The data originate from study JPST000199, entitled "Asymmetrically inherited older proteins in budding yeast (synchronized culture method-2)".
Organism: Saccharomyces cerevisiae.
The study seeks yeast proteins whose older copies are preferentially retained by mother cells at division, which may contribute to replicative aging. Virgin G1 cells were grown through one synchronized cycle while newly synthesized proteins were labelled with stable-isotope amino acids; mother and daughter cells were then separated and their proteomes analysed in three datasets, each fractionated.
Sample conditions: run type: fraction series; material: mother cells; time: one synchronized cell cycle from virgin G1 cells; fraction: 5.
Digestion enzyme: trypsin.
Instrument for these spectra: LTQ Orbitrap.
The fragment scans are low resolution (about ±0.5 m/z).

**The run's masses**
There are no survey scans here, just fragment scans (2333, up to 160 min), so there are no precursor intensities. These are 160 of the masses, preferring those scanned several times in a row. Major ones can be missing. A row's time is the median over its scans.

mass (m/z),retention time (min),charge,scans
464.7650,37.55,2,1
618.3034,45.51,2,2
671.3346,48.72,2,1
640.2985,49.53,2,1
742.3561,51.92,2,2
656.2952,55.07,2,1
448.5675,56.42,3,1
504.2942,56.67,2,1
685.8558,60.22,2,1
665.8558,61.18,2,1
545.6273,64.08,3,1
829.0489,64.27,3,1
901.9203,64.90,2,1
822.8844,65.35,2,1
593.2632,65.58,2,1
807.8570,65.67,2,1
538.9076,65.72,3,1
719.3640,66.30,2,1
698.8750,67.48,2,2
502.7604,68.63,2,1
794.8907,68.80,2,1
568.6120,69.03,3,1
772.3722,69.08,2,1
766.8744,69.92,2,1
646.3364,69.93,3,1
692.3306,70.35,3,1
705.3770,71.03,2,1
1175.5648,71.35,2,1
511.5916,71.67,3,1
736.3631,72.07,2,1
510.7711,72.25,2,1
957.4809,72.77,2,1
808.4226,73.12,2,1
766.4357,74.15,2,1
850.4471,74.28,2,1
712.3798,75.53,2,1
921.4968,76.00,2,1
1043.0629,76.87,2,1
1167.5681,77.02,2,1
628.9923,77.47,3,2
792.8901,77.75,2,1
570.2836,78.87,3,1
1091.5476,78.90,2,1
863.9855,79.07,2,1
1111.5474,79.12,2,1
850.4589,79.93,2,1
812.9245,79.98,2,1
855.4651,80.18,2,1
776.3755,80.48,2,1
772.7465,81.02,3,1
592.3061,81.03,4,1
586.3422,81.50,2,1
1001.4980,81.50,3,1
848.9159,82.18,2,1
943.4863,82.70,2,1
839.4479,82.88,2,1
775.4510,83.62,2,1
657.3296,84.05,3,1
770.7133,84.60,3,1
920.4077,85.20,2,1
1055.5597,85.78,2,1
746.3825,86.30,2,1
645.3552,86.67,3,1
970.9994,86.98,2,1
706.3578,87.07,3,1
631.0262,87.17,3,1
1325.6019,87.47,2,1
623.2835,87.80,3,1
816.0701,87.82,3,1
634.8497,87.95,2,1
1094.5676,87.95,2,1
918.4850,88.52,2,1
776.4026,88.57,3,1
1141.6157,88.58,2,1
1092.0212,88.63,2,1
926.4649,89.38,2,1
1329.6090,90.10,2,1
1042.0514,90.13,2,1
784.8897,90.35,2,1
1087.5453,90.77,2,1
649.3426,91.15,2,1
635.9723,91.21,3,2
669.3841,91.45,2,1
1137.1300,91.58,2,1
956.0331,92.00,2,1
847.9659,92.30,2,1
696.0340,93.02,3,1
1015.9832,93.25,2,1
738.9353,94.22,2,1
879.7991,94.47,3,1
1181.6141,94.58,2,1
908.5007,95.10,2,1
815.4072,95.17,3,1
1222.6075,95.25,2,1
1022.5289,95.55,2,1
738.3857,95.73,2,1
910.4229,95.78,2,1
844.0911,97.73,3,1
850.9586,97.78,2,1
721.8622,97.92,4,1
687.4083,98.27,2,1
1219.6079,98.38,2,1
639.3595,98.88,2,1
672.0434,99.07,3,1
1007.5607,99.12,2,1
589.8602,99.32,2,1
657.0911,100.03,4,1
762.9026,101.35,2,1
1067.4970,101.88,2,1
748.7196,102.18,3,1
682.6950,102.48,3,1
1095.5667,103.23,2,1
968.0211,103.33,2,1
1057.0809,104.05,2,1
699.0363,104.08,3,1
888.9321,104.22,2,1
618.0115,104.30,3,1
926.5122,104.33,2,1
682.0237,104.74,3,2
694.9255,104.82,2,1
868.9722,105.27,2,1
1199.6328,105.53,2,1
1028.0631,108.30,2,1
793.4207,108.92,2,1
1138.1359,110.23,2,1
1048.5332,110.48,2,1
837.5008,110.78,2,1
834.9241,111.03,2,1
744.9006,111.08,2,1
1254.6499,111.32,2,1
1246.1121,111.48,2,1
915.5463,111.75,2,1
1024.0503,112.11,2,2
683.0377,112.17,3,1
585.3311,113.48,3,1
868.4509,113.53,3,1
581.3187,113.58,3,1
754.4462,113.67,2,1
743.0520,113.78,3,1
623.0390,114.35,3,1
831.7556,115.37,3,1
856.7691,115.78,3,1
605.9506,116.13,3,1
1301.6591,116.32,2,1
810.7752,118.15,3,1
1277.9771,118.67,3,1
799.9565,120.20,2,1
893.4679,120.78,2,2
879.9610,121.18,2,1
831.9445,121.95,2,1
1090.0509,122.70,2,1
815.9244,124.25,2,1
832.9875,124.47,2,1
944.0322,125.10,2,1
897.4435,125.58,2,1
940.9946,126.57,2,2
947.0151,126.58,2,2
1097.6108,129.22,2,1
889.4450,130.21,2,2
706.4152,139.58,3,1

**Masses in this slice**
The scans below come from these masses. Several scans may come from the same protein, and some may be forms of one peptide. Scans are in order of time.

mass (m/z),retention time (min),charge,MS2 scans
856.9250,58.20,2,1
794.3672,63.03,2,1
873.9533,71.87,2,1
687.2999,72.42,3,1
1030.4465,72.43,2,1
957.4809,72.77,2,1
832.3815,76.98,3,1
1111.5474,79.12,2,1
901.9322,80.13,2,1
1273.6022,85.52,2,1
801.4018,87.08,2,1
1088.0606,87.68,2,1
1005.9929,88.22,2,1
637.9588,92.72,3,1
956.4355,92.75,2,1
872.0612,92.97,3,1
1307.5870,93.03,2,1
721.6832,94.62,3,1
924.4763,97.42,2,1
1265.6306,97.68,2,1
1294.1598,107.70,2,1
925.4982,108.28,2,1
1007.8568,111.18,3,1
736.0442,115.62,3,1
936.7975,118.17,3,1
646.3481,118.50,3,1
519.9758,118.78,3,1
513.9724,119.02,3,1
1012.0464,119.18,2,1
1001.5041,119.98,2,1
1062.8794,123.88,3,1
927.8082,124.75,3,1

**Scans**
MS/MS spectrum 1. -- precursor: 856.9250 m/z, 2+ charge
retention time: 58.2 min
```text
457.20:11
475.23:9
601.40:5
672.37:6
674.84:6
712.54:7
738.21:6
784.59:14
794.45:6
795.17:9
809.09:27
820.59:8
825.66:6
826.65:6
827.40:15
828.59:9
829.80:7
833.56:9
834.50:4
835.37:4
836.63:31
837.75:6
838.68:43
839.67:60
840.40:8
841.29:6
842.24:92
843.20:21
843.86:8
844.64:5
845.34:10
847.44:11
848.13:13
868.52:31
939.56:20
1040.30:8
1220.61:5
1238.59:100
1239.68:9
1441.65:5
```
Leading candidate: TSGTQPTTAPVAAEEPR [90%]
Peaks accounted for: 601.40 y5 | 672.37 y6 | 868.52 y8 | 939.56 y9 | 1040.30 y10 | 1238.59 y12 | 475.23 b5 | 845.34 b9 | 1441.65 b15 | 1220.61 y12-H2O | 674.84 y13-H2O++ | 457.20 b5-H2O | 827.40 b9-H2O | 848.13 p-H2O++ | 828.59 b9-H2O M+1 | 1239.68 y12 M+1

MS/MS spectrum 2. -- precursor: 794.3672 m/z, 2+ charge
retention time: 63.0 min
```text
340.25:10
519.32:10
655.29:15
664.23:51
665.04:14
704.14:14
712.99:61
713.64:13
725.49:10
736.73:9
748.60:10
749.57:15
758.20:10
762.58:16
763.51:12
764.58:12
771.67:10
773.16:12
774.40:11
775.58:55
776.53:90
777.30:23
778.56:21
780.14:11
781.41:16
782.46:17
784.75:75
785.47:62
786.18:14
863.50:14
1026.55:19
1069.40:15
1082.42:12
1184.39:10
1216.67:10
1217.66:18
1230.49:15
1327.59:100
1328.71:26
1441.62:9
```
Leading candidate: YPPGFYTGADDEKK [99%]
Peaks accounted for: 519.32 y4 | 762.58 y7 | 863.50 y8 | 1026.55 y9 | 1230.49 y11 | 1327.59 y12 | 664.23 y12++ | 712.99 y13++ | 725.49 b6 | 1069.40 b10 | 1184.39 b11 | 1441.62 b13 | 340.25 b3-H2O | 785.47 p-H2O++ | 786.18 p-NH3++ | 1328.71 y12 M+1

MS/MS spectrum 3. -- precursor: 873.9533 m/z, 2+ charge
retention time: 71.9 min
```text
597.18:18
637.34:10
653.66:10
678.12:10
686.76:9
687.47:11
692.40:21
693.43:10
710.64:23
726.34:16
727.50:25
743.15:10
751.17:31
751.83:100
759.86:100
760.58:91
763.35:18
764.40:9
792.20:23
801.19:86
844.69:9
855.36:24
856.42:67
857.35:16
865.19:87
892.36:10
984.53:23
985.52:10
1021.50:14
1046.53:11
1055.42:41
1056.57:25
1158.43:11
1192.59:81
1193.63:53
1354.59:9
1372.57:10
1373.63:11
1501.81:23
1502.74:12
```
Leading candidate: IDVNIHAEEHTIEVK [99%]
Peaks accounted for: 726.34 y6 | 855.36 y7 | 984.53 y8 | 1055.42 y9 | 1192.59 y10 | 710.64 y12++ | 759.86 y13++ | 692.40 b6 | 763.35 b7 | 892.36 b8 | 1021.50 b9 | 1158.43 b10 | 1372.57 b12 | 1501.81 b13 | 751.83 b13++ | 801.19 b14++ | 1354.59 b12-H2O | 865.19 p-H2O++ | 693.43 b6 M+1 | 764.40 b7 M+1 | 985.52 y8 M+1 | 1056.57 y9 M+1 | 1193.63 y10 M+1 | 1502.74 b13 M+1

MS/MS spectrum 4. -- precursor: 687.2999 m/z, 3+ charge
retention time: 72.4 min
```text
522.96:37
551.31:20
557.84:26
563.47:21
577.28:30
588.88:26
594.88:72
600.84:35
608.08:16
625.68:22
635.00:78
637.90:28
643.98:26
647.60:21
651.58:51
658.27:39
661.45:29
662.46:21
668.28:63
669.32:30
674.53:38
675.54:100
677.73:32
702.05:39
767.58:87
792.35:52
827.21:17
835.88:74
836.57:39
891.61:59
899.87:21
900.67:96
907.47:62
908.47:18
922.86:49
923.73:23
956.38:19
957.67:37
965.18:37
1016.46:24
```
Leading candidate: MEEHMSTLGHDMSALQDK [99%]
Peaks accounted for: 661.45 y6 | 792.35 y7 | 907.47 y8 | 522.96 y9++ | 551.31 y10++ | 608.08 y11++ | 702.05 y13++ | 767.58 y14++ | 900.67 y16++ | 965.18 y17++ | 643.98 y17+++ | 1016.46 b9 | 577.28 b10++ | 635.00 b11++ | 899.87 b16++ | 957.67 b17++ | 557.84 y15+++ or b15+++ | 658.27 b5 or y12++ | 835.88 y15++ or b15++ | 908.47 y8 M+1

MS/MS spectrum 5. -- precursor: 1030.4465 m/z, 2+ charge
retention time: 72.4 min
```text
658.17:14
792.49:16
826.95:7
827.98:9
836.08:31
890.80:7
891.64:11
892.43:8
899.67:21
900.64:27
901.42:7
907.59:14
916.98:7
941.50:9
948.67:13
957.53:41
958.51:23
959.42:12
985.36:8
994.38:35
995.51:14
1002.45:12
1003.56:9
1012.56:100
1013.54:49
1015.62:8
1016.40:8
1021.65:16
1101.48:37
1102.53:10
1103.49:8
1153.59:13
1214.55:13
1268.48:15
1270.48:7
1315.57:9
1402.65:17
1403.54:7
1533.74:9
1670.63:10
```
Same neutral mass as scan 4, at another charge and at about the same time. Shared peaks include that scan's b9, b17++, y7, y8 and y16++.
Leading candidate: MEEHMSTLGHDMSALQDK [99%]
Peaks accounted for: 792.49 y7 | 907.59 y8 | 1101.48 y10 | 1214.55 y11 | 1315.57 y12 | 1402.65 y13 | 1533.74 y14 | 900.64 y16++ | 658.17 b5 | 959.42 b8 | 1016.40 b9 | 1153.59 b10 | 1268.48 b11 | 1670.63 b15 | 957.53 b17++ | 941.50 b8-H2O | 836.08 y15++ or b15++ | 1021.65 p-H2O++ | 1102.53 y10 M+1 | 1403.54 y13 M+1

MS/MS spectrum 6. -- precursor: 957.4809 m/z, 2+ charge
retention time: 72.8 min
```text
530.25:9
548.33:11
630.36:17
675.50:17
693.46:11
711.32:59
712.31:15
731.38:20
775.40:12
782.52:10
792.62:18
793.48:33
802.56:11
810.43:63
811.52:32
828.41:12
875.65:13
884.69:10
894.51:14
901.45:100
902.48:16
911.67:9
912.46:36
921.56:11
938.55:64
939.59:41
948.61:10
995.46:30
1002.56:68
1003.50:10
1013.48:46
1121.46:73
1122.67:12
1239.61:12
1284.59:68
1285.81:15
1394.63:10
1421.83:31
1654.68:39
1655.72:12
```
Leading candidate: YETVHYLTPEAQTDIK[Label:13C(6)] [75%]
Peaks accounted for: 810.43 y7 | 1121.46 y10 | 1284.59 y11 | 1421.83 y12 | 711.32 y12++ | 630.36 b5 | 793.48 b6 | 802.56 y14-H2O++ | 775.40 b6-H2O | 948.61 p-H2O++ | 811.52 y7 M+1

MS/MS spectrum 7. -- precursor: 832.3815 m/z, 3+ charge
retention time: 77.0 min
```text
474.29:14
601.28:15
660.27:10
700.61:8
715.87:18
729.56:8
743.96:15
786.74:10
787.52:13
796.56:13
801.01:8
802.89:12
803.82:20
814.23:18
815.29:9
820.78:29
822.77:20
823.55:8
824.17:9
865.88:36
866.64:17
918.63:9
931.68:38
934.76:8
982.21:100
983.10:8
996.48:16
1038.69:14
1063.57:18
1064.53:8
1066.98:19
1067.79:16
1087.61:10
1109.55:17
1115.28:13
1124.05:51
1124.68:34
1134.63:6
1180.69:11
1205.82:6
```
Leading candidate: TFNGLTMSADNDHSSSAVSVPTEK [90%]
Peaks accounted for: 474.29 y4 | 660.27 y6 | 729.56 y14++ | 786.74 y15++ | 822.77 y16++ | 865.88 y17++ | 931.68 y18++ | 982.21 y19++ | 1038.69 y20++ | 1066.98 y21++ | 1124.05 y22++ | 918.63 b18++ | 1134.63 b11-H2O

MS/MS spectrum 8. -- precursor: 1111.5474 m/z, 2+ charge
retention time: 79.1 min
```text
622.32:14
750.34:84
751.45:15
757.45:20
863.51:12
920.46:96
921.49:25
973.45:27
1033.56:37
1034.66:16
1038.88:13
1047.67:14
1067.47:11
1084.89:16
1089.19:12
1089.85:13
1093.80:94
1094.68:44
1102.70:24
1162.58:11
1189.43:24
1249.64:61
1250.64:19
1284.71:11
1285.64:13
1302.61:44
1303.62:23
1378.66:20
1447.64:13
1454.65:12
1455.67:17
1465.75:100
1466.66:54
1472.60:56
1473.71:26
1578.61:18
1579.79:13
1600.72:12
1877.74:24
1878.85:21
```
Leading candidate: KTDANNISESEIGIGATSTWK [99%]
Peaks accounted for: 622.32 y5 | 750.34 y7 | 863.51 y8 | 920.46 y9 | 1033.56 y10 | 1162.58 y11 | 1249.64 y12 | 1378.66 y13 | 1465.75 y14 | 1047.67 y20++ | 757.45 b7 | 973.45 b9 | 1189.43 b11 | 1302.61 b12 | 1472.60 b14 | 1600.72 b16 | 1447.64 y14-H2O | 1285.64 b12-NH3 | 1454.65 b14-H2O | 1455.67 b14-NH3 | 1102.70 p-H2O++ | 751.45 y7 M+1 | 921.49 y9 M+1 | 1034.66 y10 M+1 | 1250.64 y12 M+1 | 1303.62 b12 M+1 | 1466.66 y14 M+1 | 1473.71 b14 M+1

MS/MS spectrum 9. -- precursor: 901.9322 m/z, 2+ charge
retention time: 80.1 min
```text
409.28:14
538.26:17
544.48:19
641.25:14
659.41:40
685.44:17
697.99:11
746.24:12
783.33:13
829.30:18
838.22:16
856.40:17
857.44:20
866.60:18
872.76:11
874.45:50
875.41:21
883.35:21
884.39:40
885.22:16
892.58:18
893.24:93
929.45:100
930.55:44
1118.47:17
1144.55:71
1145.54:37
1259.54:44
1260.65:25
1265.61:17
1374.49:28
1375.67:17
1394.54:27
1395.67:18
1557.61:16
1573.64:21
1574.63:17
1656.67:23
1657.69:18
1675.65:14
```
Leading candidate: KTAQDDSQPFFEYVK [99%]
Peaks accounted for: 409.28 y3 | 538.26 y4 | 685.44 y5 | 929.45 y7 | 1144.55 y9 | 1259.54 y10 | 1374.49 y11 | 1573.64 y13 | 659.41 b6 | 746.24 b7 | 874.45 b8 | 1118.47 b10 | 1265.61 b11 | 1394.54 b12 | 697.99 b12++ | 1557.61 b13 | 1656.67 b14 | 641.25 b6-H2O | 856.40 b8-H2O | 893.24 p-H2O++ | 875.41 b8 M+1 | 930.55 y7 M+1 | 1145.54 y9 M+1 | 1260.65 y10 M+1 | 1375.67 y11 M+1 | 1395.67 b12 M+1 | 1574.63 y13 M+1

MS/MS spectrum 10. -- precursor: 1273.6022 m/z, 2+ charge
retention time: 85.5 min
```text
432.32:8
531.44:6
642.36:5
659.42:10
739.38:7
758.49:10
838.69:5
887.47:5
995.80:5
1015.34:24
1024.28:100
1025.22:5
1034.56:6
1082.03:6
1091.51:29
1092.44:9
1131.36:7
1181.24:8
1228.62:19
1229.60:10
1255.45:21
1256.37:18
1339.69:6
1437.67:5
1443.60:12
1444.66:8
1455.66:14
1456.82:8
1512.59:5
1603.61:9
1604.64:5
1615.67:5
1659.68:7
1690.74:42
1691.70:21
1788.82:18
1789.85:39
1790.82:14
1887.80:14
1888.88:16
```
Leading candidate: GEVVDGTVVSC[Carbamidomethyl]SQHGFEVQVGPMK [99%]
Peaks accounted for: 432.32 y4 | 531.44 y5 | 659.42 y6 | 758.49 y7 | 887.47 y8 | 1034.56 y9 | 1091.51 y10 | 1228.62 y11 | 1443.60 y13 | 1603.61 y14 | 1690.74 y15 | 1789.85 y16 | 995.80 y18++ | 1024.28 y19++ | 1131.36 y21++ | 1455.66 b14 | 1512.59 b15 | 1659.68 b16 | 1788.82 b17 | 1887.80 b18 | 642.36 y6-NH3 | 1339.69 y12-NH3 | 739.38 b8-H2O | 1437.67 b14-H2O | 1092.44 y10 M+1 | 1229.60 y11 M+1 | 1444.66 y13 M+1 | 1456.82 b14 M+1 | 1604.64 y14 M+1 | 1691.70 y15 M+1 | 1790.82 y16 M+1

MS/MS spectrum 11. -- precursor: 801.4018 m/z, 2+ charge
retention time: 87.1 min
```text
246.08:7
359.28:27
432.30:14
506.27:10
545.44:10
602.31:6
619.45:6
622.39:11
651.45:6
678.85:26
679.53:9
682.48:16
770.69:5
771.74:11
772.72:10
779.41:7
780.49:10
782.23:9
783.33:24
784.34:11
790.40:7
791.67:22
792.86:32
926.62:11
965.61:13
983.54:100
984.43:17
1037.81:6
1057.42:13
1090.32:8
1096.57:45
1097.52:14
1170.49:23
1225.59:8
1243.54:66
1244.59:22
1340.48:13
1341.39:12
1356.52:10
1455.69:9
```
Leading candidate: NMIFIGEDHIGIDK [99%]
Peaks accounted for: 432.30 y4 | 545.44 y5 | 682.48 y6 | 926.62 y8 | 983.54 y9 | 1096.57 y10 | 1243.54 y11 | 622.39 y11++ | 1356.52 y12 | 678.85 y12++ | 246.08 b2 | 359.28 b3 | 506.27 b4 | 619.45 b5 | 1057.42 b9 | 1170.49 b10 | 1340.48 b12 | 1455.69 b13 | 779.41 y7-H2O | 780.49 y7-NH3 | 965.61 y9-H2O | 1225.59 y11-H2O | 602.31 b5-NH3 | 984.43 y9 M+1 | 1097.52 y10 M+1 | 1244.59 y11 M+1 | 1341.39 b12 M+1

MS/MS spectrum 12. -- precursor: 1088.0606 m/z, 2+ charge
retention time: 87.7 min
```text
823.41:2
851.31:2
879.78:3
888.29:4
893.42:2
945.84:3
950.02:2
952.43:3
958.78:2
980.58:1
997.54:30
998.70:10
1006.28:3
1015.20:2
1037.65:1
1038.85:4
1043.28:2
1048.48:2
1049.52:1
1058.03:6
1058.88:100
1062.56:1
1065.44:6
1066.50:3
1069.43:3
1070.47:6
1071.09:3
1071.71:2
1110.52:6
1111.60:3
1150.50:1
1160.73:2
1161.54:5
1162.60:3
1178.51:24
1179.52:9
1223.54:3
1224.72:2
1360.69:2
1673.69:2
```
Leading candidate: WVDENGNHLLPANNVELIK [99%]
Peaks accounted for: 997.54 y9 | 1110.52 y10 | 952.43 b8 | 1065.44 b9 | 1178.51 b10 | 1161.54 b10-NH3 | 998.70 y9 M+1 | 1066.50 b9 M+1 | 1111.60 y10 M+1 | 1162.60 b10-NH3 M+1 | 1179.52 b10 M+1

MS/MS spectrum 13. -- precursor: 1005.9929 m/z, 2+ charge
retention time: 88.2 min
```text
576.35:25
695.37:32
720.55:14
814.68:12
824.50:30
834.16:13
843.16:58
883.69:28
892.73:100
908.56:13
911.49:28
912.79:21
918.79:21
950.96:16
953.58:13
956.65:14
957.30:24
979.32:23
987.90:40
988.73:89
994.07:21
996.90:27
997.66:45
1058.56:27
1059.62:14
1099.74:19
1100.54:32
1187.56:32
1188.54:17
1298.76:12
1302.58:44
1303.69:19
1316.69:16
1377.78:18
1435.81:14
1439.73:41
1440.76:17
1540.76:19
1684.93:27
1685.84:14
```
Leading candidate: NIVGSTHDEFSELSNSIR[Label:13C(6)] [99%]
Peaks accounted for: 695.37 y6 | 824.50 y7 | 911.49 y8 | 1058.56 y9 | 1302.58 y11 | 1439.73 y12 | 720.55 y12++ | 1540.76 y13 | 814.68 y14++ | 1684.93 y15 | 843.16 y15++ | 892.73 y16++ | 953.58 b9 | 1100.54 b10 | 1316.69 b12 | 834.16 y15-H2O++ | 883.69 y16-H2O++ | 1187.56 y10 or b11 | 996.90 p-H2O++ | 1059.62 y9 M+1 | 1303.69 y11 M+1 | 1440.76 y12 M+1 | 1685.84 y15 M+1

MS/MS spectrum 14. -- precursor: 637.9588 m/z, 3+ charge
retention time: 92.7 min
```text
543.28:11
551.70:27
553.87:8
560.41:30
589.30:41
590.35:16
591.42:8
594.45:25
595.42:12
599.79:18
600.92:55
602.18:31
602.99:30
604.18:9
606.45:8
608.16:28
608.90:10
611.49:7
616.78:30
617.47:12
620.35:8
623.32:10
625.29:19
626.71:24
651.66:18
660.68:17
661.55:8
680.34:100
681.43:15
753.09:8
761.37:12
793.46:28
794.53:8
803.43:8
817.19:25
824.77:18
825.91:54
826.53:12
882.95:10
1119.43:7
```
Leading candidate: FNEYHWNQIGDVFDK [99%]
Peaks accounted for: 623.32 y5 | 680.34 y6 | 793.46 y7 | 611.49 y10++ | 761.37 y12++ | 882.95 y14++ | 589.30 y14+++ | 1119.43 b8 | 560.41 b8++ | 616.78 b9++ | 606.45 y5-NH3 | 825.91 y13++ or b13++ | 681.43 y6 M+1 | 794.53 y7 M+1

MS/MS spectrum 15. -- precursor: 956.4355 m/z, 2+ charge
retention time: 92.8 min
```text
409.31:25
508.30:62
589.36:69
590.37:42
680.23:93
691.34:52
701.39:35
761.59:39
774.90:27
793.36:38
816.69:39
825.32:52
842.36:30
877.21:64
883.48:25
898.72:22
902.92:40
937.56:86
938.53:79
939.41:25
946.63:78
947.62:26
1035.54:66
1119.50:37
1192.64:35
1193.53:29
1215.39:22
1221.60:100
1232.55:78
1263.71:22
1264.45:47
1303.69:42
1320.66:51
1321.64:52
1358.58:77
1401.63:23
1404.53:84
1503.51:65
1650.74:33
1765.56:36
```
Same neutral mass as scan 14, in a different charge state and at about the same time. The peaks in common include that scan's b8, y6, y7 and y12++.
Leading candidate: FNEYHWNQIGDVFDK [99%]
Peaks accounted for: 409.31 y3 | 508.30 y4 | 680.23 y6 | 793.36 y7 | 1035.54 y9 | 1221.60 y10 | 1358.58 y11 | 761.59 y12++ | 1650.74 y13 | 691.34 b5 | 877.21 b6 | 1119.50 b8 | 1232.55 b9 | 1404.53 b11 | 1503.51 b12 | 1765.56 b14 | 1215.39 b9-NH3

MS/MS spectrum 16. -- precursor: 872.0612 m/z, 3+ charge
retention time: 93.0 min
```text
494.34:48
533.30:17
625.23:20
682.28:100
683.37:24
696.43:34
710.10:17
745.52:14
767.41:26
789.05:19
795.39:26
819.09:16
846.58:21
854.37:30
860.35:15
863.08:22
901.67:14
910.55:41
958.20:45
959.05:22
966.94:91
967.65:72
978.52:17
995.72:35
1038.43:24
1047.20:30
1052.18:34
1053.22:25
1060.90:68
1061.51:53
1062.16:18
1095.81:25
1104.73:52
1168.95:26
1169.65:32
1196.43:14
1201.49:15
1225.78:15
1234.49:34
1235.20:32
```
Leading candidate: VAANGHTVDIFAGC[Carbamidomethyl]YDQIGMSEMK [99%]
Peaks accounted for: 494.34 y4 | 625.23 y5 | 682.28 y6 | 795.39 y7 | 1038.43 y9 | 1201.49 y10 | 710.10 y12++ | 745.52 y13++ | 819.09 y14++ | 978.52 b10 | 1196.43 b12 | 789.05 b15++ | 846.58 b16++ | 910.55 b17++ | 966.94 b18++ | 995.72 b19++ | 1060.90 b20++ | 1104.73 b21++ | 1168.95 b22++ | 1234.49 b23++ | 533.30 b6-NH3 | 901.67 b17-H2O++ | 1052.18 b20-H2O++ | 1225.78 b23-H2O++ | 683.37 y6 M+1

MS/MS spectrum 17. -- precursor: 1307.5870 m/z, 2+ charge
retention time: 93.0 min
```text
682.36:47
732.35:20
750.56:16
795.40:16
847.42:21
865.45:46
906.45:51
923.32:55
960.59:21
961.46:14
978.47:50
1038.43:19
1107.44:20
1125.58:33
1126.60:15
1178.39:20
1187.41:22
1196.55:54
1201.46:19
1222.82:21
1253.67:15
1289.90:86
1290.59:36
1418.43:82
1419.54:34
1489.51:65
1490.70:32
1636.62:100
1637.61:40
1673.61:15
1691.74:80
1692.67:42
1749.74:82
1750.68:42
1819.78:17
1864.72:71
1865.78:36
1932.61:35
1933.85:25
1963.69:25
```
The same neutral mass as scan 16, in a different charge state and at about the same time. Shared peaks include scan 16's b10, b12, y6, y7, y9 and y10.
Leading candidate: VAANGHTVDIFAGC[Carbamidomethyl]YDQIGMSEMK [99%]
Peaks accounted for: 682.36 y6 | 795.40 y7 | 923.32 y8 | 1038.43 y9 | 1201.46 y10 | 1418.43 y12 | 1489.51 y13 | 1636.62 y14 | 1749.74 y15 | 1864.72 y16 | 1963.69 y17 | 1187.41 y21++ | 1222.82 y22++ | 750.56 b8 | 865.45 b9 | 978.47 b10 | 1125.58 b11 | 1196.55 b12 | 1253.67 b13 | 1691.74 b16 | 1819.78 b17 | 1932.61 b18 | 732.35 b8-H2O | 847.42 b9-H2O | 960.59 b10-H2O | 1107.44 b11-H2O | 1673.61 b16-H2O | 1126.60 b11 M+1 | 1419.54 y12 M+1 | 1490.70 y13 M+1 | 1637.61 y14 M+1 | 1692.67 b16 M+1 | 1750.68 y15 M+1 | 1865.78 y16 M+1

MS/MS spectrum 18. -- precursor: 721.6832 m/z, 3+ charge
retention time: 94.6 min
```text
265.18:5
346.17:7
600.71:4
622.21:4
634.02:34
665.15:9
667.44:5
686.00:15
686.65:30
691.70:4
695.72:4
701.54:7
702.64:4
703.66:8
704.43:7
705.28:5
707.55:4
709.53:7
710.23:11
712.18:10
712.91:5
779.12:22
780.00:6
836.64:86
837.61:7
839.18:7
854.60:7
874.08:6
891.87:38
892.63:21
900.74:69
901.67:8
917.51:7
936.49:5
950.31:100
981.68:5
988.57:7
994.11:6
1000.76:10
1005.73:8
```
Leading candidate: YTVQDIDNIIASTSSHENR [90%]
Peaks accounted for: 917.51 y8 | 988.57 y9 | 665.15 y12++ | 779.12 y14++ | 836.64 y15++ | 900.74 y16++ | 950.31 y17++ | 634.02 y17+++ | 1000.76 y18++ | 265.18 b2 | 712.18 y6-NH3 | 346.17 b3-H2O

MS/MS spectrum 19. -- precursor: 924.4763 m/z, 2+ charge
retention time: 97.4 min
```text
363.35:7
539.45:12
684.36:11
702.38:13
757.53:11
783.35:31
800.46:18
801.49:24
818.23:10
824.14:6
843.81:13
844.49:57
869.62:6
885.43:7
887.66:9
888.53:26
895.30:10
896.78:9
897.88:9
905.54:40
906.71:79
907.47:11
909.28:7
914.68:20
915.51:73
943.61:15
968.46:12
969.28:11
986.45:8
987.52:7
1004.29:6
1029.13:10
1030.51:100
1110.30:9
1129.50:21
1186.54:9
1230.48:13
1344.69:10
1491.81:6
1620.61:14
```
Leading candidate: QVEFNTVSVSFAGLSEK[Label:13C(6)] [99%]
Peaks accounted for: 539.45 y5 | 757.53 y7 | 844.49 y8 | 943.61 y9 | 1030.51 y10 | 1129.50 y11 | 1230.48 y12 | 1344.69 y13 | 1491.81 y14 | 1620.61 y15 | 818.23 b7 | 905.54 b8 | 1004.29 b9 | 702.38 b6-NH3 | 800.46 b7-H2O | 801.49 b7-NH3 | 888.53 b8-NH3 | 986.45 b9-H2O | 915.51 p-H2O++

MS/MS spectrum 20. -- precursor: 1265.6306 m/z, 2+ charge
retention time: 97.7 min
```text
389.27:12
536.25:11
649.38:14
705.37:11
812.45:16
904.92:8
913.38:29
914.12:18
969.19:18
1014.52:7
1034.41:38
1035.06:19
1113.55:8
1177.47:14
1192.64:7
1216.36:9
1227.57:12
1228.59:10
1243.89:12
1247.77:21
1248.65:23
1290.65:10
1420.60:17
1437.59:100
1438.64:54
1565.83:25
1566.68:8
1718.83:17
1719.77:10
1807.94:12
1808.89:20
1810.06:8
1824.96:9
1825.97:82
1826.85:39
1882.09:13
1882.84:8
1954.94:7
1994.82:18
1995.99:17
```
Leading candidate: VTFDIEPYKPINTSLYLC[Carbamidomethyl]DNK [99%]
Peaks accounted for: 536.25 y4 | 649.38 y5 | 812.45 y6 | 1113.55 y9 | 1227.57 y10 | 1437.59 y12 | 1565.83 y13 | 1825.97 y15 | 913.38 y15++ | 1954.94 y16 | 1034.41 y17++ | 1216.36 y20++ | 705.37 b6 | 1718.83 b15 | 1882.09 b16 | 1192.64 b20++ | 1420.60 y12-NH3 | 1807.94 y15-H2O | 1808.89 y15-NH3 | 969.19 y16-H2O++ | 1228.59 y10 M+1 | 1438.64 y12 M+1 | 1566.68 y13 M+1 | 1719.77 b15 M+1 | 1810.06 y15-NH3 M+1 | 1826.85 y15 M+1

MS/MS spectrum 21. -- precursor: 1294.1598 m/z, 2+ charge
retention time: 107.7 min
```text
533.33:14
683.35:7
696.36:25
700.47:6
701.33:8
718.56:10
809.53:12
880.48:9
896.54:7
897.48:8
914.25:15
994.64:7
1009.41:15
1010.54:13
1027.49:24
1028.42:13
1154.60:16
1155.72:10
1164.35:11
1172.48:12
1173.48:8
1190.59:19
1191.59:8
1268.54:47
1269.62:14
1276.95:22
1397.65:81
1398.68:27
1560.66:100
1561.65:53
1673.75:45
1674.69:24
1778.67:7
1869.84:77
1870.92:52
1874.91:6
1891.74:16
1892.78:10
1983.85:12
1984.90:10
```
Leading candidate: IFLETNPVLYENC[Carbamidomethyl]NALYLSSVK [99%]
Peaks accounted for: 533.33 y5 | 696.36 y6 | 809.53 y7 | 880.48 y8 | 994.64 y9 | 1154.60 y10 | 1268.54 y11 | 1397.65 y12 | 1560.66 y13 | 1673.75 y14 | 1869.84 y16 | 1983.85 y17 | 1164.35 y20++ | 914.25 b8 | 1027.49 b9 | 1190.59 b10 | 1778.67 b15 | 1891.74 b16 | 700.47 b6-H2O | 701.33 b6-NH3 | 896.54 b8-H2O | 897.48 b8-NH3 | 1009.41 b9-H2O | 1172.48 b10-H2O | 1874.91 b16-NH3 | 1028.42 b9 M+1 | 1155.72 y10 M+1 | 1191.59 b10 M+1 | 1269.62 y11 M+1 | 1398.68 y12 M+1 | 1561.65 y13 M+1 | 1674.69 y14 M+1 | 1870.92 y16 M+1 | 1892.78 b16 M+1 | 1984.90 y17 M+1

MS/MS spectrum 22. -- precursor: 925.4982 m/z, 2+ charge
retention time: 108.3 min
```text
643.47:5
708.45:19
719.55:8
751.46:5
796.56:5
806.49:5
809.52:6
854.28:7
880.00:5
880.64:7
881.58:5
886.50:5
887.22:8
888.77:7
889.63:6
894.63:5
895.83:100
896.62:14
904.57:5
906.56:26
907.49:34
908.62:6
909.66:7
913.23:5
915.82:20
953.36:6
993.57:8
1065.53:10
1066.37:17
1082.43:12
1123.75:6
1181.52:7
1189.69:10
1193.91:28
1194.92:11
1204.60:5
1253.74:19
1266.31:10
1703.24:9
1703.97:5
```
Leading candidate: NAELTQSILAYEASLVK [90%]
Peaks accounted for: 809.52 y7 | 880.64 y8 | 993.57 y9 | 1193.91 y11 | 1204.60 b11 | 1703.97 b16 | 881.58 y8 M+1 | 1194.92 y11 M+1

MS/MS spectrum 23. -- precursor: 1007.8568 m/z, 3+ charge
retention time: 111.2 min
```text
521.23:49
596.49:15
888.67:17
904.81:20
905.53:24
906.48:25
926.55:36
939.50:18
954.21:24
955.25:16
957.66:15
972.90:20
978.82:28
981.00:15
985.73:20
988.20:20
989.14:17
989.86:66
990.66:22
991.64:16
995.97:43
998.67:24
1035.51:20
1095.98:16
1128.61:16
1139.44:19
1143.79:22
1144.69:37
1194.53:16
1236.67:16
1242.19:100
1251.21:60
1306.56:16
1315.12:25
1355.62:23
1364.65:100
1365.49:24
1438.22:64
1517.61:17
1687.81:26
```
Leading candidate: LNSPGSAVSLSQNYVAVGLEEGNTIQVFK [60%]
Peaks accounted for: 521.23 y4 | 906.48 y8 | 1035.51 y9 | 926.55 b10 | 1517.61 b15 | 1687.81 b17 | 1194.53 b24++ | 1251.21 b25++ | 1315.12 b26++ | 1364.65 b27++ | 1438.22 b28++ | 995.97 y18-H2O++ | 1242.19 b25-H2O++ | 1355.62 b27-H2O++

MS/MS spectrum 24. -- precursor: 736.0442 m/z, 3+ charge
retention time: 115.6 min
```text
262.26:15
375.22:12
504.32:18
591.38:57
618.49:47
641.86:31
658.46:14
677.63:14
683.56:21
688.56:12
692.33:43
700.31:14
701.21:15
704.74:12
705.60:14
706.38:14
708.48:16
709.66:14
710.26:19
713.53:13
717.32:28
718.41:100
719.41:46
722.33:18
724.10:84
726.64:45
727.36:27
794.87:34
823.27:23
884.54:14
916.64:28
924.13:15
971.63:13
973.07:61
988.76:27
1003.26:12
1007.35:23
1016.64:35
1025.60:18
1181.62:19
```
Leading candidate: VMYGSTAITTPAEFLNEISR[Label:13C(6)] [80%]
Peaks accounted for: 884.54 y7 | 1181.62 y10 | 591.38 y10++ | 641.86 y11++ | 692.33 y12++ | 988.76 y18++ | 710.26 b7 | 823.27 b8 | 1025.60 b10 | 683.56 y12-H2O++ | 504.32 b10-H2O++ | 726.64 b14-H2O++

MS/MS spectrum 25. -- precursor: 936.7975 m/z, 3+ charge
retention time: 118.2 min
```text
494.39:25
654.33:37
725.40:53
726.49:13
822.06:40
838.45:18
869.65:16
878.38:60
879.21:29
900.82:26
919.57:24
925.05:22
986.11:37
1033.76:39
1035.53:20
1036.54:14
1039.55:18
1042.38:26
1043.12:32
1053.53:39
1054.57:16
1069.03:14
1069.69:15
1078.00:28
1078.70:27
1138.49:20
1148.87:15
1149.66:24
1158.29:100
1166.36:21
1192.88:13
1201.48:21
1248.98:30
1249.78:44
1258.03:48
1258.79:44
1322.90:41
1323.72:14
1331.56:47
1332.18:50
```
Leading candidate: FEALAAHDAIVEC[Carbamidomethyl]SGALNTLAC[Carbamidomethyl]SLFK [90%]
Peaks accounted for: 494.39 y4 | 654.33 y5 | 725.40 y6 | 838.45 y7 | 1053.53 y9 | 1039.55 b10 | 1138.49 b11 | 822.06 b16++ | 878.38 b17++ | 986.11 b19++ | 1042.38 b20++ | 1078.00 b21++ | 1158.29 b22++ | 1201.48 b23++ | 1258.03 b24++ | 869.65 b17-H2O++ | 1033.76 b20-H2O++ | 1069.03 b21-H2O++ | 1331.56 b25++ or y25++ | 726.49 y6 M+1 | 1054.57 y9 M+1

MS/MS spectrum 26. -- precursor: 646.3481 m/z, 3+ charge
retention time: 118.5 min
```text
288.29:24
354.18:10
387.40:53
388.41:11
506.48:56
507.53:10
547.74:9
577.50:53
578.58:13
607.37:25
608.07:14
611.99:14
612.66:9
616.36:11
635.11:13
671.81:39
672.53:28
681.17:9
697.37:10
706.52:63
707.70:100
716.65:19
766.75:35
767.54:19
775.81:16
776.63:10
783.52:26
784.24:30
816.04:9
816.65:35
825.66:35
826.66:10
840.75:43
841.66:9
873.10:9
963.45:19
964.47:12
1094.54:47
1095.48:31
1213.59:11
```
Leading candidate: RTSTFLHSPIQKQHEK [90%]
Peaks accounted for: 1094.54 y9 | 547.74 y9++ | 616.36 y10++ | 840.75 y14++ | 706.52 b6 | 354.18 b6++ | 635.11 b11++ | 607.37 y10-H2O++ | 1095.48 y9 M+1

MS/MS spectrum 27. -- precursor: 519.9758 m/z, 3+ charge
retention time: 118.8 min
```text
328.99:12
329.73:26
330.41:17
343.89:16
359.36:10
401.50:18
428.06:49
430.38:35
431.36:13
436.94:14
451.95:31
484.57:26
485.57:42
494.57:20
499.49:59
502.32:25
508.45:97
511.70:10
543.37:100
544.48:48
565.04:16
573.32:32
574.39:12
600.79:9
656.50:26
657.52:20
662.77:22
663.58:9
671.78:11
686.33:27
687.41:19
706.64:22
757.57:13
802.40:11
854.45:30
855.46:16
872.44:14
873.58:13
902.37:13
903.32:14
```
Leading candidate: SEKEVIDTILALVK [99%]
Peaks accounted for: 359.36 y3 | 430.38 y4 | 543.37 y5 | 656.50 y6 | 328.99 y6++ | 757.57 y7 | 872.44 y8 | 436.94 y8++ | 671.78 y12++ | 573.32 b5 | 686.33 b6 | 343.89 b6++ | 401.50 b7++ | 902.37 b8 | 451.95 b8++ | 508.45 b9++ | 565.04 b10++ | 706.64 b13++ | 499.49 b9-H2O++ | 431.36 y4 M+1 | 544.48 y5 M+1 | 574.39 b5 M+1

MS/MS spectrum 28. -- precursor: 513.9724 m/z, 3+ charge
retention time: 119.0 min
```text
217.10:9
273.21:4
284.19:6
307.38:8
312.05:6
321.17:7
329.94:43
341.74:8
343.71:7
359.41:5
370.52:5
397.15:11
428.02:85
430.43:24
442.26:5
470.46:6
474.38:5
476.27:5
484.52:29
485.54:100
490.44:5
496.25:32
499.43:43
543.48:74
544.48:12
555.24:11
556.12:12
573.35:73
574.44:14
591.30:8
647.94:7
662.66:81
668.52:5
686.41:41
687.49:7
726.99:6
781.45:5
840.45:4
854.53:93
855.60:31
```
Leading candidate: VFVSRPAPIVMPVK [90%]
Peaks accounted for: 474.38 y4 | 573.35 y5 | 476.27 y9++ | 217.10 b4++ | 484.52 b9++ | 428.02 y8++ or b8++ | 686.41 y6 or b6 | 854.53 y8 or b8 | 574.44 y5 M+1

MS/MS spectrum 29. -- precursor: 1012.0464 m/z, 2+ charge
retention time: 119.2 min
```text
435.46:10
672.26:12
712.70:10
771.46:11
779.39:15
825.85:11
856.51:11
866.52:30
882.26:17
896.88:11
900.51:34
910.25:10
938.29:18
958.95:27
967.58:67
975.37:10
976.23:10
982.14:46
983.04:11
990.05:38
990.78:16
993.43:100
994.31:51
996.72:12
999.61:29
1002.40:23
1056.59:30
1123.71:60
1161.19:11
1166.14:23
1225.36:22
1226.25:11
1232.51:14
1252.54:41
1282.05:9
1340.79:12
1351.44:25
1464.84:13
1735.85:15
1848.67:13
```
Leading candidate: IFLGQLVEGVTSNETFLR [99%]
Peaks accounted for: 435.46 y3 | 779.39 y6 | 866.52 y7 | 967.58 y8 | 1123.71 y10 | 1252.54 y11 | 1351.44 y12 | 1464.84 y13 | 825.85 y15++ | 672.26 b6 | 771.46 b7 | 900.51 b8 | 1056.59 b10 | 1735.85 b16 | 1340.79 b13-H2O | 882.26 y16++ or b8-H2O

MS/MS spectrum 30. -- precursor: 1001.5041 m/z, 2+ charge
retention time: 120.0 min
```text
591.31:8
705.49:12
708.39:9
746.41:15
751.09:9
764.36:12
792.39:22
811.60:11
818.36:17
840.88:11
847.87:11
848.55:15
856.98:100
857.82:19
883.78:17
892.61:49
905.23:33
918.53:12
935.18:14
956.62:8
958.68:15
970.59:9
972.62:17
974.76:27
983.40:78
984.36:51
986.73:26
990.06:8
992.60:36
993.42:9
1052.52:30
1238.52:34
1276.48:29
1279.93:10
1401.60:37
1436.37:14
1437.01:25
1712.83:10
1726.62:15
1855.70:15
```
Leading candidate: FAAPLTYWFLSNSDLEK [99%]
Peaks accounted for: 591.31 y5 | 705.49 y6 | 792.39 y7 | 905.23 y8 | 1052.52 y9 | 1238.52 y10 | 1401.60 y11 | 1712.83 y14 | 856.98 y14++ | 892.61 y15++ | 764.36 b7 | 1726.62 b15 | 1855.70 b16 | 847.87 y14-H2O++ | 746.41 b7-H2O | 992.60 p-H2O++

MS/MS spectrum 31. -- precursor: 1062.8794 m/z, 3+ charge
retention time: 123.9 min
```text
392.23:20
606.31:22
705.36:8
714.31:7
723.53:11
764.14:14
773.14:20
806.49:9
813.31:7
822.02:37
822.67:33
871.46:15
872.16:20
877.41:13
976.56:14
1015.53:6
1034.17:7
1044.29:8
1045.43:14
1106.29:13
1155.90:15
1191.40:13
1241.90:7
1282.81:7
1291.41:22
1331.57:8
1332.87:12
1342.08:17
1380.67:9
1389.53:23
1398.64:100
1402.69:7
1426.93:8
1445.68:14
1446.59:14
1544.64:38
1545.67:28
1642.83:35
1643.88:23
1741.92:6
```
Leading candidate: AAPESEKDTSATSGIVPTLQNIVATVTLGC[Carbamidomethyl]R [90%]
Peaks accounted for: 392.23 y3 | 606.31 y5 | 705.36 y6 | 806.49 y7 | 877.41 y8 | 976.56 y9 | 1331.57 y12 | 1642.83 y15 | 822.02 y15++ | 1741.92 y16 | 871.46 y16++ | 1015.53 y29+++ | 1445.68 b15 | 723.53 b15++ | 1544.64 b16 | 773.14 b16++ | 872.16 b18++ | 1106.29 b22++ | 1155.90 b23++ | 1191.40 b24++ | 1241.90 b25++ | 1291.41 b26++ | 1342.08 b27++ | 1398.64 b28++ | 1426.93 b29++ | 714.31 b15-H2O++ | 764.14 b16-H2O++ | 1389.53 b28-H2O++ | 1446.59 b15 M+1 | 1643.88 y15 M+1

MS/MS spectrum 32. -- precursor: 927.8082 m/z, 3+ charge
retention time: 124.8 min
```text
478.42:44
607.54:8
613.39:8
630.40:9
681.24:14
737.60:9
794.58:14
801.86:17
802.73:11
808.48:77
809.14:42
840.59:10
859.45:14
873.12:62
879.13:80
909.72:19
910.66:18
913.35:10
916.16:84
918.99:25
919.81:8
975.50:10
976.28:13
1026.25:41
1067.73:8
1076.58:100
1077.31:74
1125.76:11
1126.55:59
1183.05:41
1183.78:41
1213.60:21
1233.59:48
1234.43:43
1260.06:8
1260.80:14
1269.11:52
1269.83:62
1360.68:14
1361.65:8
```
Leading candidate: FPATNVTTILDEIFSGC[Carbamidomethyl]DSTK[Label:13C(6)]PSLR[Label:13C(6)] [90%]
Peaks accounted for: 478.42 y4 | 918.99 y16++ | 975.50 y17++ | 1026.25 y18++ | 1076.58 y19++ | 1126.55 y20++ | 1183.05 y21++ | 1233.59 y22++ | 1269.11 y23++ | 879.13 y24+++ | 630.40 b6 | 1067.73 y19-H2O++ | 1260.06 y23-H2O++ | 613.39 b6-NH3

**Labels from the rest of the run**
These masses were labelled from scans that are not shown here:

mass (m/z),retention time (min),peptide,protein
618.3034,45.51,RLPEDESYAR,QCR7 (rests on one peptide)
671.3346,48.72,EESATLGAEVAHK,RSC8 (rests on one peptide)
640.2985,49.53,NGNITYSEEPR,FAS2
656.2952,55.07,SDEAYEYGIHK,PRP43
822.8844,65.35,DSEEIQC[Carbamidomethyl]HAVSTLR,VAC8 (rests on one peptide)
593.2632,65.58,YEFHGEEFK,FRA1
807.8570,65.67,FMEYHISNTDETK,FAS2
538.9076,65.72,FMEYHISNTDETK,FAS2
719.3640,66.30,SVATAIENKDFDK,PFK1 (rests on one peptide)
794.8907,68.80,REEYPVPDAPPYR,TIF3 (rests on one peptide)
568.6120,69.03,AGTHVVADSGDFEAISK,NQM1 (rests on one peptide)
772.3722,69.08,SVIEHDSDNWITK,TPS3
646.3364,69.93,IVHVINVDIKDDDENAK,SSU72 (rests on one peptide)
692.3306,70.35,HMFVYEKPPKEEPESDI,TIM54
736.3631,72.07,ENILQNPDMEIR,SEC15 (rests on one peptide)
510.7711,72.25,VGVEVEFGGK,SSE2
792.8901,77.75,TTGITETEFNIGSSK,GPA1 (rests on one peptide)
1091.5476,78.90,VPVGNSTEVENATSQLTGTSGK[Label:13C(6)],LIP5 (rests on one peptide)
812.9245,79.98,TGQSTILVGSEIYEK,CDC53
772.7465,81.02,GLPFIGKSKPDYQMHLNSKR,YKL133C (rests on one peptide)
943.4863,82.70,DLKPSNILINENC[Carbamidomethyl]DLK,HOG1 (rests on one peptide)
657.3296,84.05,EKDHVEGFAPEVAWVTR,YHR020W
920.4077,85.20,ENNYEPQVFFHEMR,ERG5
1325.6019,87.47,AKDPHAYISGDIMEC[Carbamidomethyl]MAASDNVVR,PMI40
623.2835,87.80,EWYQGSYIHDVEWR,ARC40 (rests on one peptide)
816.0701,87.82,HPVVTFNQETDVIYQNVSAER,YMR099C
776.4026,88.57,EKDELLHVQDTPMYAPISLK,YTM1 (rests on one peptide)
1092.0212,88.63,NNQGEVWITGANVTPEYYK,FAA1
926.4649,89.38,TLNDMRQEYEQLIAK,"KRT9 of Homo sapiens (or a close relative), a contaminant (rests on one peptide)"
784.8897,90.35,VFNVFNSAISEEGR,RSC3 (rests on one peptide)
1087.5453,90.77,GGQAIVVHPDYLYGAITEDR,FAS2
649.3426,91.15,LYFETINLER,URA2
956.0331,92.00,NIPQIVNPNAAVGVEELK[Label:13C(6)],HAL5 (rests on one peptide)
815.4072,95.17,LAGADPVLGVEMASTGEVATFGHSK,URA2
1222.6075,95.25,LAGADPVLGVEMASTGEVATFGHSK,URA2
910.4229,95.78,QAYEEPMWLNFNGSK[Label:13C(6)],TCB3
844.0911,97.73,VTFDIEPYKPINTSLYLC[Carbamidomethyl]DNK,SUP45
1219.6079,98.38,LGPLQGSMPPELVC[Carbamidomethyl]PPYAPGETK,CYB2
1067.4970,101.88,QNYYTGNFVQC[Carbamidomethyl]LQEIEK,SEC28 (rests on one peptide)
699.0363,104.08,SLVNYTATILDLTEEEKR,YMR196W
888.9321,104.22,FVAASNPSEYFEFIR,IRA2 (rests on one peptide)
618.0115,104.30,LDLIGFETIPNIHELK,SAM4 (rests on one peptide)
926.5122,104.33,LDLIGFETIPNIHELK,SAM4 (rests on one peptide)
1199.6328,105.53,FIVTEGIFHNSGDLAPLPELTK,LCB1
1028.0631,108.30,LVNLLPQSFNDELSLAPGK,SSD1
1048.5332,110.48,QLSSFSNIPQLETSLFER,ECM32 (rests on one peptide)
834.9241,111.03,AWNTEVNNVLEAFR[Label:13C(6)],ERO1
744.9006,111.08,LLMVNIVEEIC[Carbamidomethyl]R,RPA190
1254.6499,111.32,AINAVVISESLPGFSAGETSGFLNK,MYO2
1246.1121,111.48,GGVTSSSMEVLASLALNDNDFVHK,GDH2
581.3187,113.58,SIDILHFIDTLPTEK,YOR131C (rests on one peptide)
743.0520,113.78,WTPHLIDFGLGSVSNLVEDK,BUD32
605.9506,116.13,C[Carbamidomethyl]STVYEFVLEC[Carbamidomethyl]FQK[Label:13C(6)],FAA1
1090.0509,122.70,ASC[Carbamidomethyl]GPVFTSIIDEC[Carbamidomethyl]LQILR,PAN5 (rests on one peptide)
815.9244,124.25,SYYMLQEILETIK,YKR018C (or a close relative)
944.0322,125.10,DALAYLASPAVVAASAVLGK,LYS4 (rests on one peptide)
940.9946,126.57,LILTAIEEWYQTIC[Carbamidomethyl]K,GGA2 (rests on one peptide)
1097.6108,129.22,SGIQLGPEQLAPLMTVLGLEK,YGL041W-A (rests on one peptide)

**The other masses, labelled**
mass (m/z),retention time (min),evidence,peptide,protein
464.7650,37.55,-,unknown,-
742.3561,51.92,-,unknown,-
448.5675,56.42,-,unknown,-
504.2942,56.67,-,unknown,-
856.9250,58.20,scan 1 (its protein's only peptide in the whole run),TSGTQPTTAPVAAEEPR,RGT1 (rests on one peptide)
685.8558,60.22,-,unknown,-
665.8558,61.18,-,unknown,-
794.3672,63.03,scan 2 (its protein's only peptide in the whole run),YPPGFYTGADDEKK,GRE3 (rests on one peptide)
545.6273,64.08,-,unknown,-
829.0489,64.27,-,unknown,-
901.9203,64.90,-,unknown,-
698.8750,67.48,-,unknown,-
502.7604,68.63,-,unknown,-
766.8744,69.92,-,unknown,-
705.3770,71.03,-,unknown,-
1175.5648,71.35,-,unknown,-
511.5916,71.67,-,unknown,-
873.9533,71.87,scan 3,IDVNIHAEEHTIEVK,TOP2
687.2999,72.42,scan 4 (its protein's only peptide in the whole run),MEEHMSTLGHDMSALQDK,NOG1 (rests on one peptide)
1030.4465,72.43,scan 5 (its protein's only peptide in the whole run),MEEHMSTLGHDMSALQDK,NOG1 (rests on one peptide)
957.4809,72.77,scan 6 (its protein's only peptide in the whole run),YETVHYLTPEAQTDIK[Label:13C(6)] (uncertain),"DRE2, if the peptide is right (rests on one peptide)"
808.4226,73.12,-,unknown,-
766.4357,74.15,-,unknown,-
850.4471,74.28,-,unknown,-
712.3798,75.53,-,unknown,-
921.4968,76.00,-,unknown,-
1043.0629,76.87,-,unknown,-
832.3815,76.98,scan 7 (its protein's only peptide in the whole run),TFNGLTMSADNDHSSSAVSVPTEK,YAT2 (rests on one peptide)
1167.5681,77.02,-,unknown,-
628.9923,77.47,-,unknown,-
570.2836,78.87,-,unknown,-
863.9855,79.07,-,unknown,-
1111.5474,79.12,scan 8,KTDANNISESEIGIGATSTWK,SEC23
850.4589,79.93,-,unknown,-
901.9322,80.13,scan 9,KTAQDDSQPFFEYVK,YDL124W
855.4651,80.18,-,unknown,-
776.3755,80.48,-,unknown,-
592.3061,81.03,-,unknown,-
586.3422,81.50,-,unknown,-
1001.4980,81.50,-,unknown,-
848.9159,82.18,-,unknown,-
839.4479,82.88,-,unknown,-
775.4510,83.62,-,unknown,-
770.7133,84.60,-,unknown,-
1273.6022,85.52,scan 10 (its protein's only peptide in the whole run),GEVVDGTVVSC[Carbamidomethyl]SQHGFEVQVGPMK,RPB7 (rests on one peptide)
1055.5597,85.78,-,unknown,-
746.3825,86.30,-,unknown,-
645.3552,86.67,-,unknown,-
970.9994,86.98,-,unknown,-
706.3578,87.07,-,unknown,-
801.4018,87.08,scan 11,NMIFIGEDHIGIDK,URB1
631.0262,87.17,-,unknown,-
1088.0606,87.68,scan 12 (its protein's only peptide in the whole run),WVDENGNHLLPANNVELIK,CSE1 (rests on one peptide)
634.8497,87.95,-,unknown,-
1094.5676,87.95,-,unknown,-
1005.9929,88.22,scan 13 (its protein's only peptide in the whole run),NIVGSTHDEFSELSNSIR[Label:13C(6)],MRPL4 (rests on one peptide)
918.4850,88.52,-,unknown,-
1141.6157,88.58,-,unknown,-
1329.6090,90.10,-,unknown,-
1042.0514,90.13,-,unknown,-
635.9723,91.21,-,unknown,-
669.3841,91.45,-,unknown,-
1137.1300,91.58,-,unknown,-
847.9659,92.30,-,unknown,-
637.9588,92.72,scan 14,FNEYHWNQIGDVFDK,SEC7
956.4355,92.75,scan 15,FNEYHWNQIGDVFDK,SEC7
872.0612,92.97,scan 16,VAANGHTVDIFAGC[Carbamidomethyl]YDQIGMSEMK,SEC23
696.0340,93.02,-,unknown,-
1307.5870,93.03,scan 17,VAANGHTVDIFAGC[Carbamidomethyl]YDQIGMSEMK,SEC23
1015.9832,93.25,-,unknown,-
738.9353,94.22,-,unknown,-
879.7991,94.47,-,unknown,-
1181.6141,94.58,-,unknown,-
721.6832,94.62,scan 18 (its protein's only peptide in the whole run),YTVQDIDNIIASTSSHENR,SWT1 (rests on one peptide)
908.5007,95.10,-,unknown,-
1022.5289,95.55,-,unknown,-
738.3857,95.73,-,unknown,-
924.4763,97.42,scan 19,QVEFNTVSVSFAGLSEK[Label:13C(6)],GSH2
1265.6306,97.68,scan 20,VTFDIEPYKPINTSLYLC[Carbamidomethyl]DNK,SUP45
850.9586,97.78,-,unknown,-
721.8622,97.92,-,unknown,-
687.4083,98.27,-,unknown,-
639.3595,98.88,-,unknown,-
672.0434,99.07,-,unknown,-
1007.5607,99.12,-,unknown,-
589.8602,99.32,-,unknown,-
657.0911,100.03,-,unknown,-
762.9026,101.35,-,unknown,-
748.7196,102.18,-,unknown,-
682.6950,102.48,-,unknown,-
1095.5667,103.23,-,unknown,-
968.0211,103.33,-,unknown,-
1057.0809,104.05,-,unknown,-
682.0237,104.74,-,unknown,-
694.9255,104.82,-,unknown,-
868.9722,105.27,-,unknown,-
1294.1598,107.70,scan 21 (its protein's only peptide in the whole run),IFLETNPVLYENC[Carbamidomethyl]NALYLSSVK,RTS1 (rests on one peptide)
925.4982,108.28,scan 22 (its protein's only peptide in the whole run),NAELTQSILAYEASLVK,DRN1 (rests on one peptide)
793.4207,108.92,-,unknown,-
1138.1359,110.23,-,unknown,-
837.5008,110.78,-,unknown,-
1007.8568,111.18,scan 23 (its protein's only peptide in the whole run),LNSPGSAVSLSQNYVAVGLEEGNTIQVFK (uncertain),"AIP1, if the peptide is right (rests on one peptide)"
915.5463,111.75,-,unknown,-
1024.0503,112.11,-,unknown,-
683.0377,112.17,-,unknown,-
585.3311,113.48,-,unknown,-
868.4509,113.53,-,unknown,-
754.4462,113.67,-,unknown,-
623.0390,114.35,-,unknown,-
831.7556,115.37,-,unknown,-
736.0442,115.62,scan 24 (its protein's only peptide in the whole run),VMYGSTAITTPAEFLNEISR[Label:13C(6)] (uncertain),"SLY1, if the peptide is right (rests on one peptide)"
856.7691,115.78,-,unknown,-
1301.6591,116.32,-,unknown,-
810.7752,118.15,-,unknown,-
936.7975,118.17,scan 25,FEALAAHDAIVEC[Carbamidomethyl]SGALNTLAC[Carbamidomethyl]SLFK,FUM1
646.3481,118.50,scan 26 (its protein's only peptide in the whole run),RTSTFLHSPIQKQHEK,WSC4 (rests on one peptide)
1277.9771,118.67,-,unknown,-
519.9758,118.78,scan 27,SEKEVIDTILALVK,PDC1
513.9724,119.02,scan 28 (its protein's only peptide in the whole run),VFVSRPAPIVMPVK,DSE3 (rests on one peptide)
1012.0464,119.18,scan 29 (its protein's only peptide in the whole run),IFLGQLVEGVTSNETFLR,GEA1 (rests on one peptide)
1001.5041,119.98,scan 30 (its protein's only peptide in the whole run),FAAPLTYWFLSNSDLEK,GNT1 (rests on one peptide)
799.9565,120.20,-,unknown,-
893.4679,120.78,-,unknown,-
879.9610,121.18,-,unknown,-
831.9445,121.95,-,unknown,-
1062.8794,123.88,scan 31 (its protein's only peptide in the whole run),AAPESEKDTSATSGIVPTLQNIVATVTLGC[Carbamidomethyl]R,SPT15 (rests on one peptide)
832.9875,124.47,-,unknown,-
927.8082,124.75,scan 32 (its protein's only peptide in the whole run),FPATNVTTILDEIFSGC[Carbamidomethyl]DSTK[Label:13C(6)]PSLR[Label:13C(6)],ECM29 (rests on one peptide)
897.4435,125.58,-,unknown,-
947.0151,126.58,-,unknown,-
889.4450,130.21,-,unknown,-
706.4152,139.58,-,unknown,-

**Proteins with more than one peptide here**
- Scans 8, 16 and 17: 2 peptides of Protein transport protein SEC23 (SEC23, P15303). These scans cover residues 336-359 and 426-446 of its 768 residues.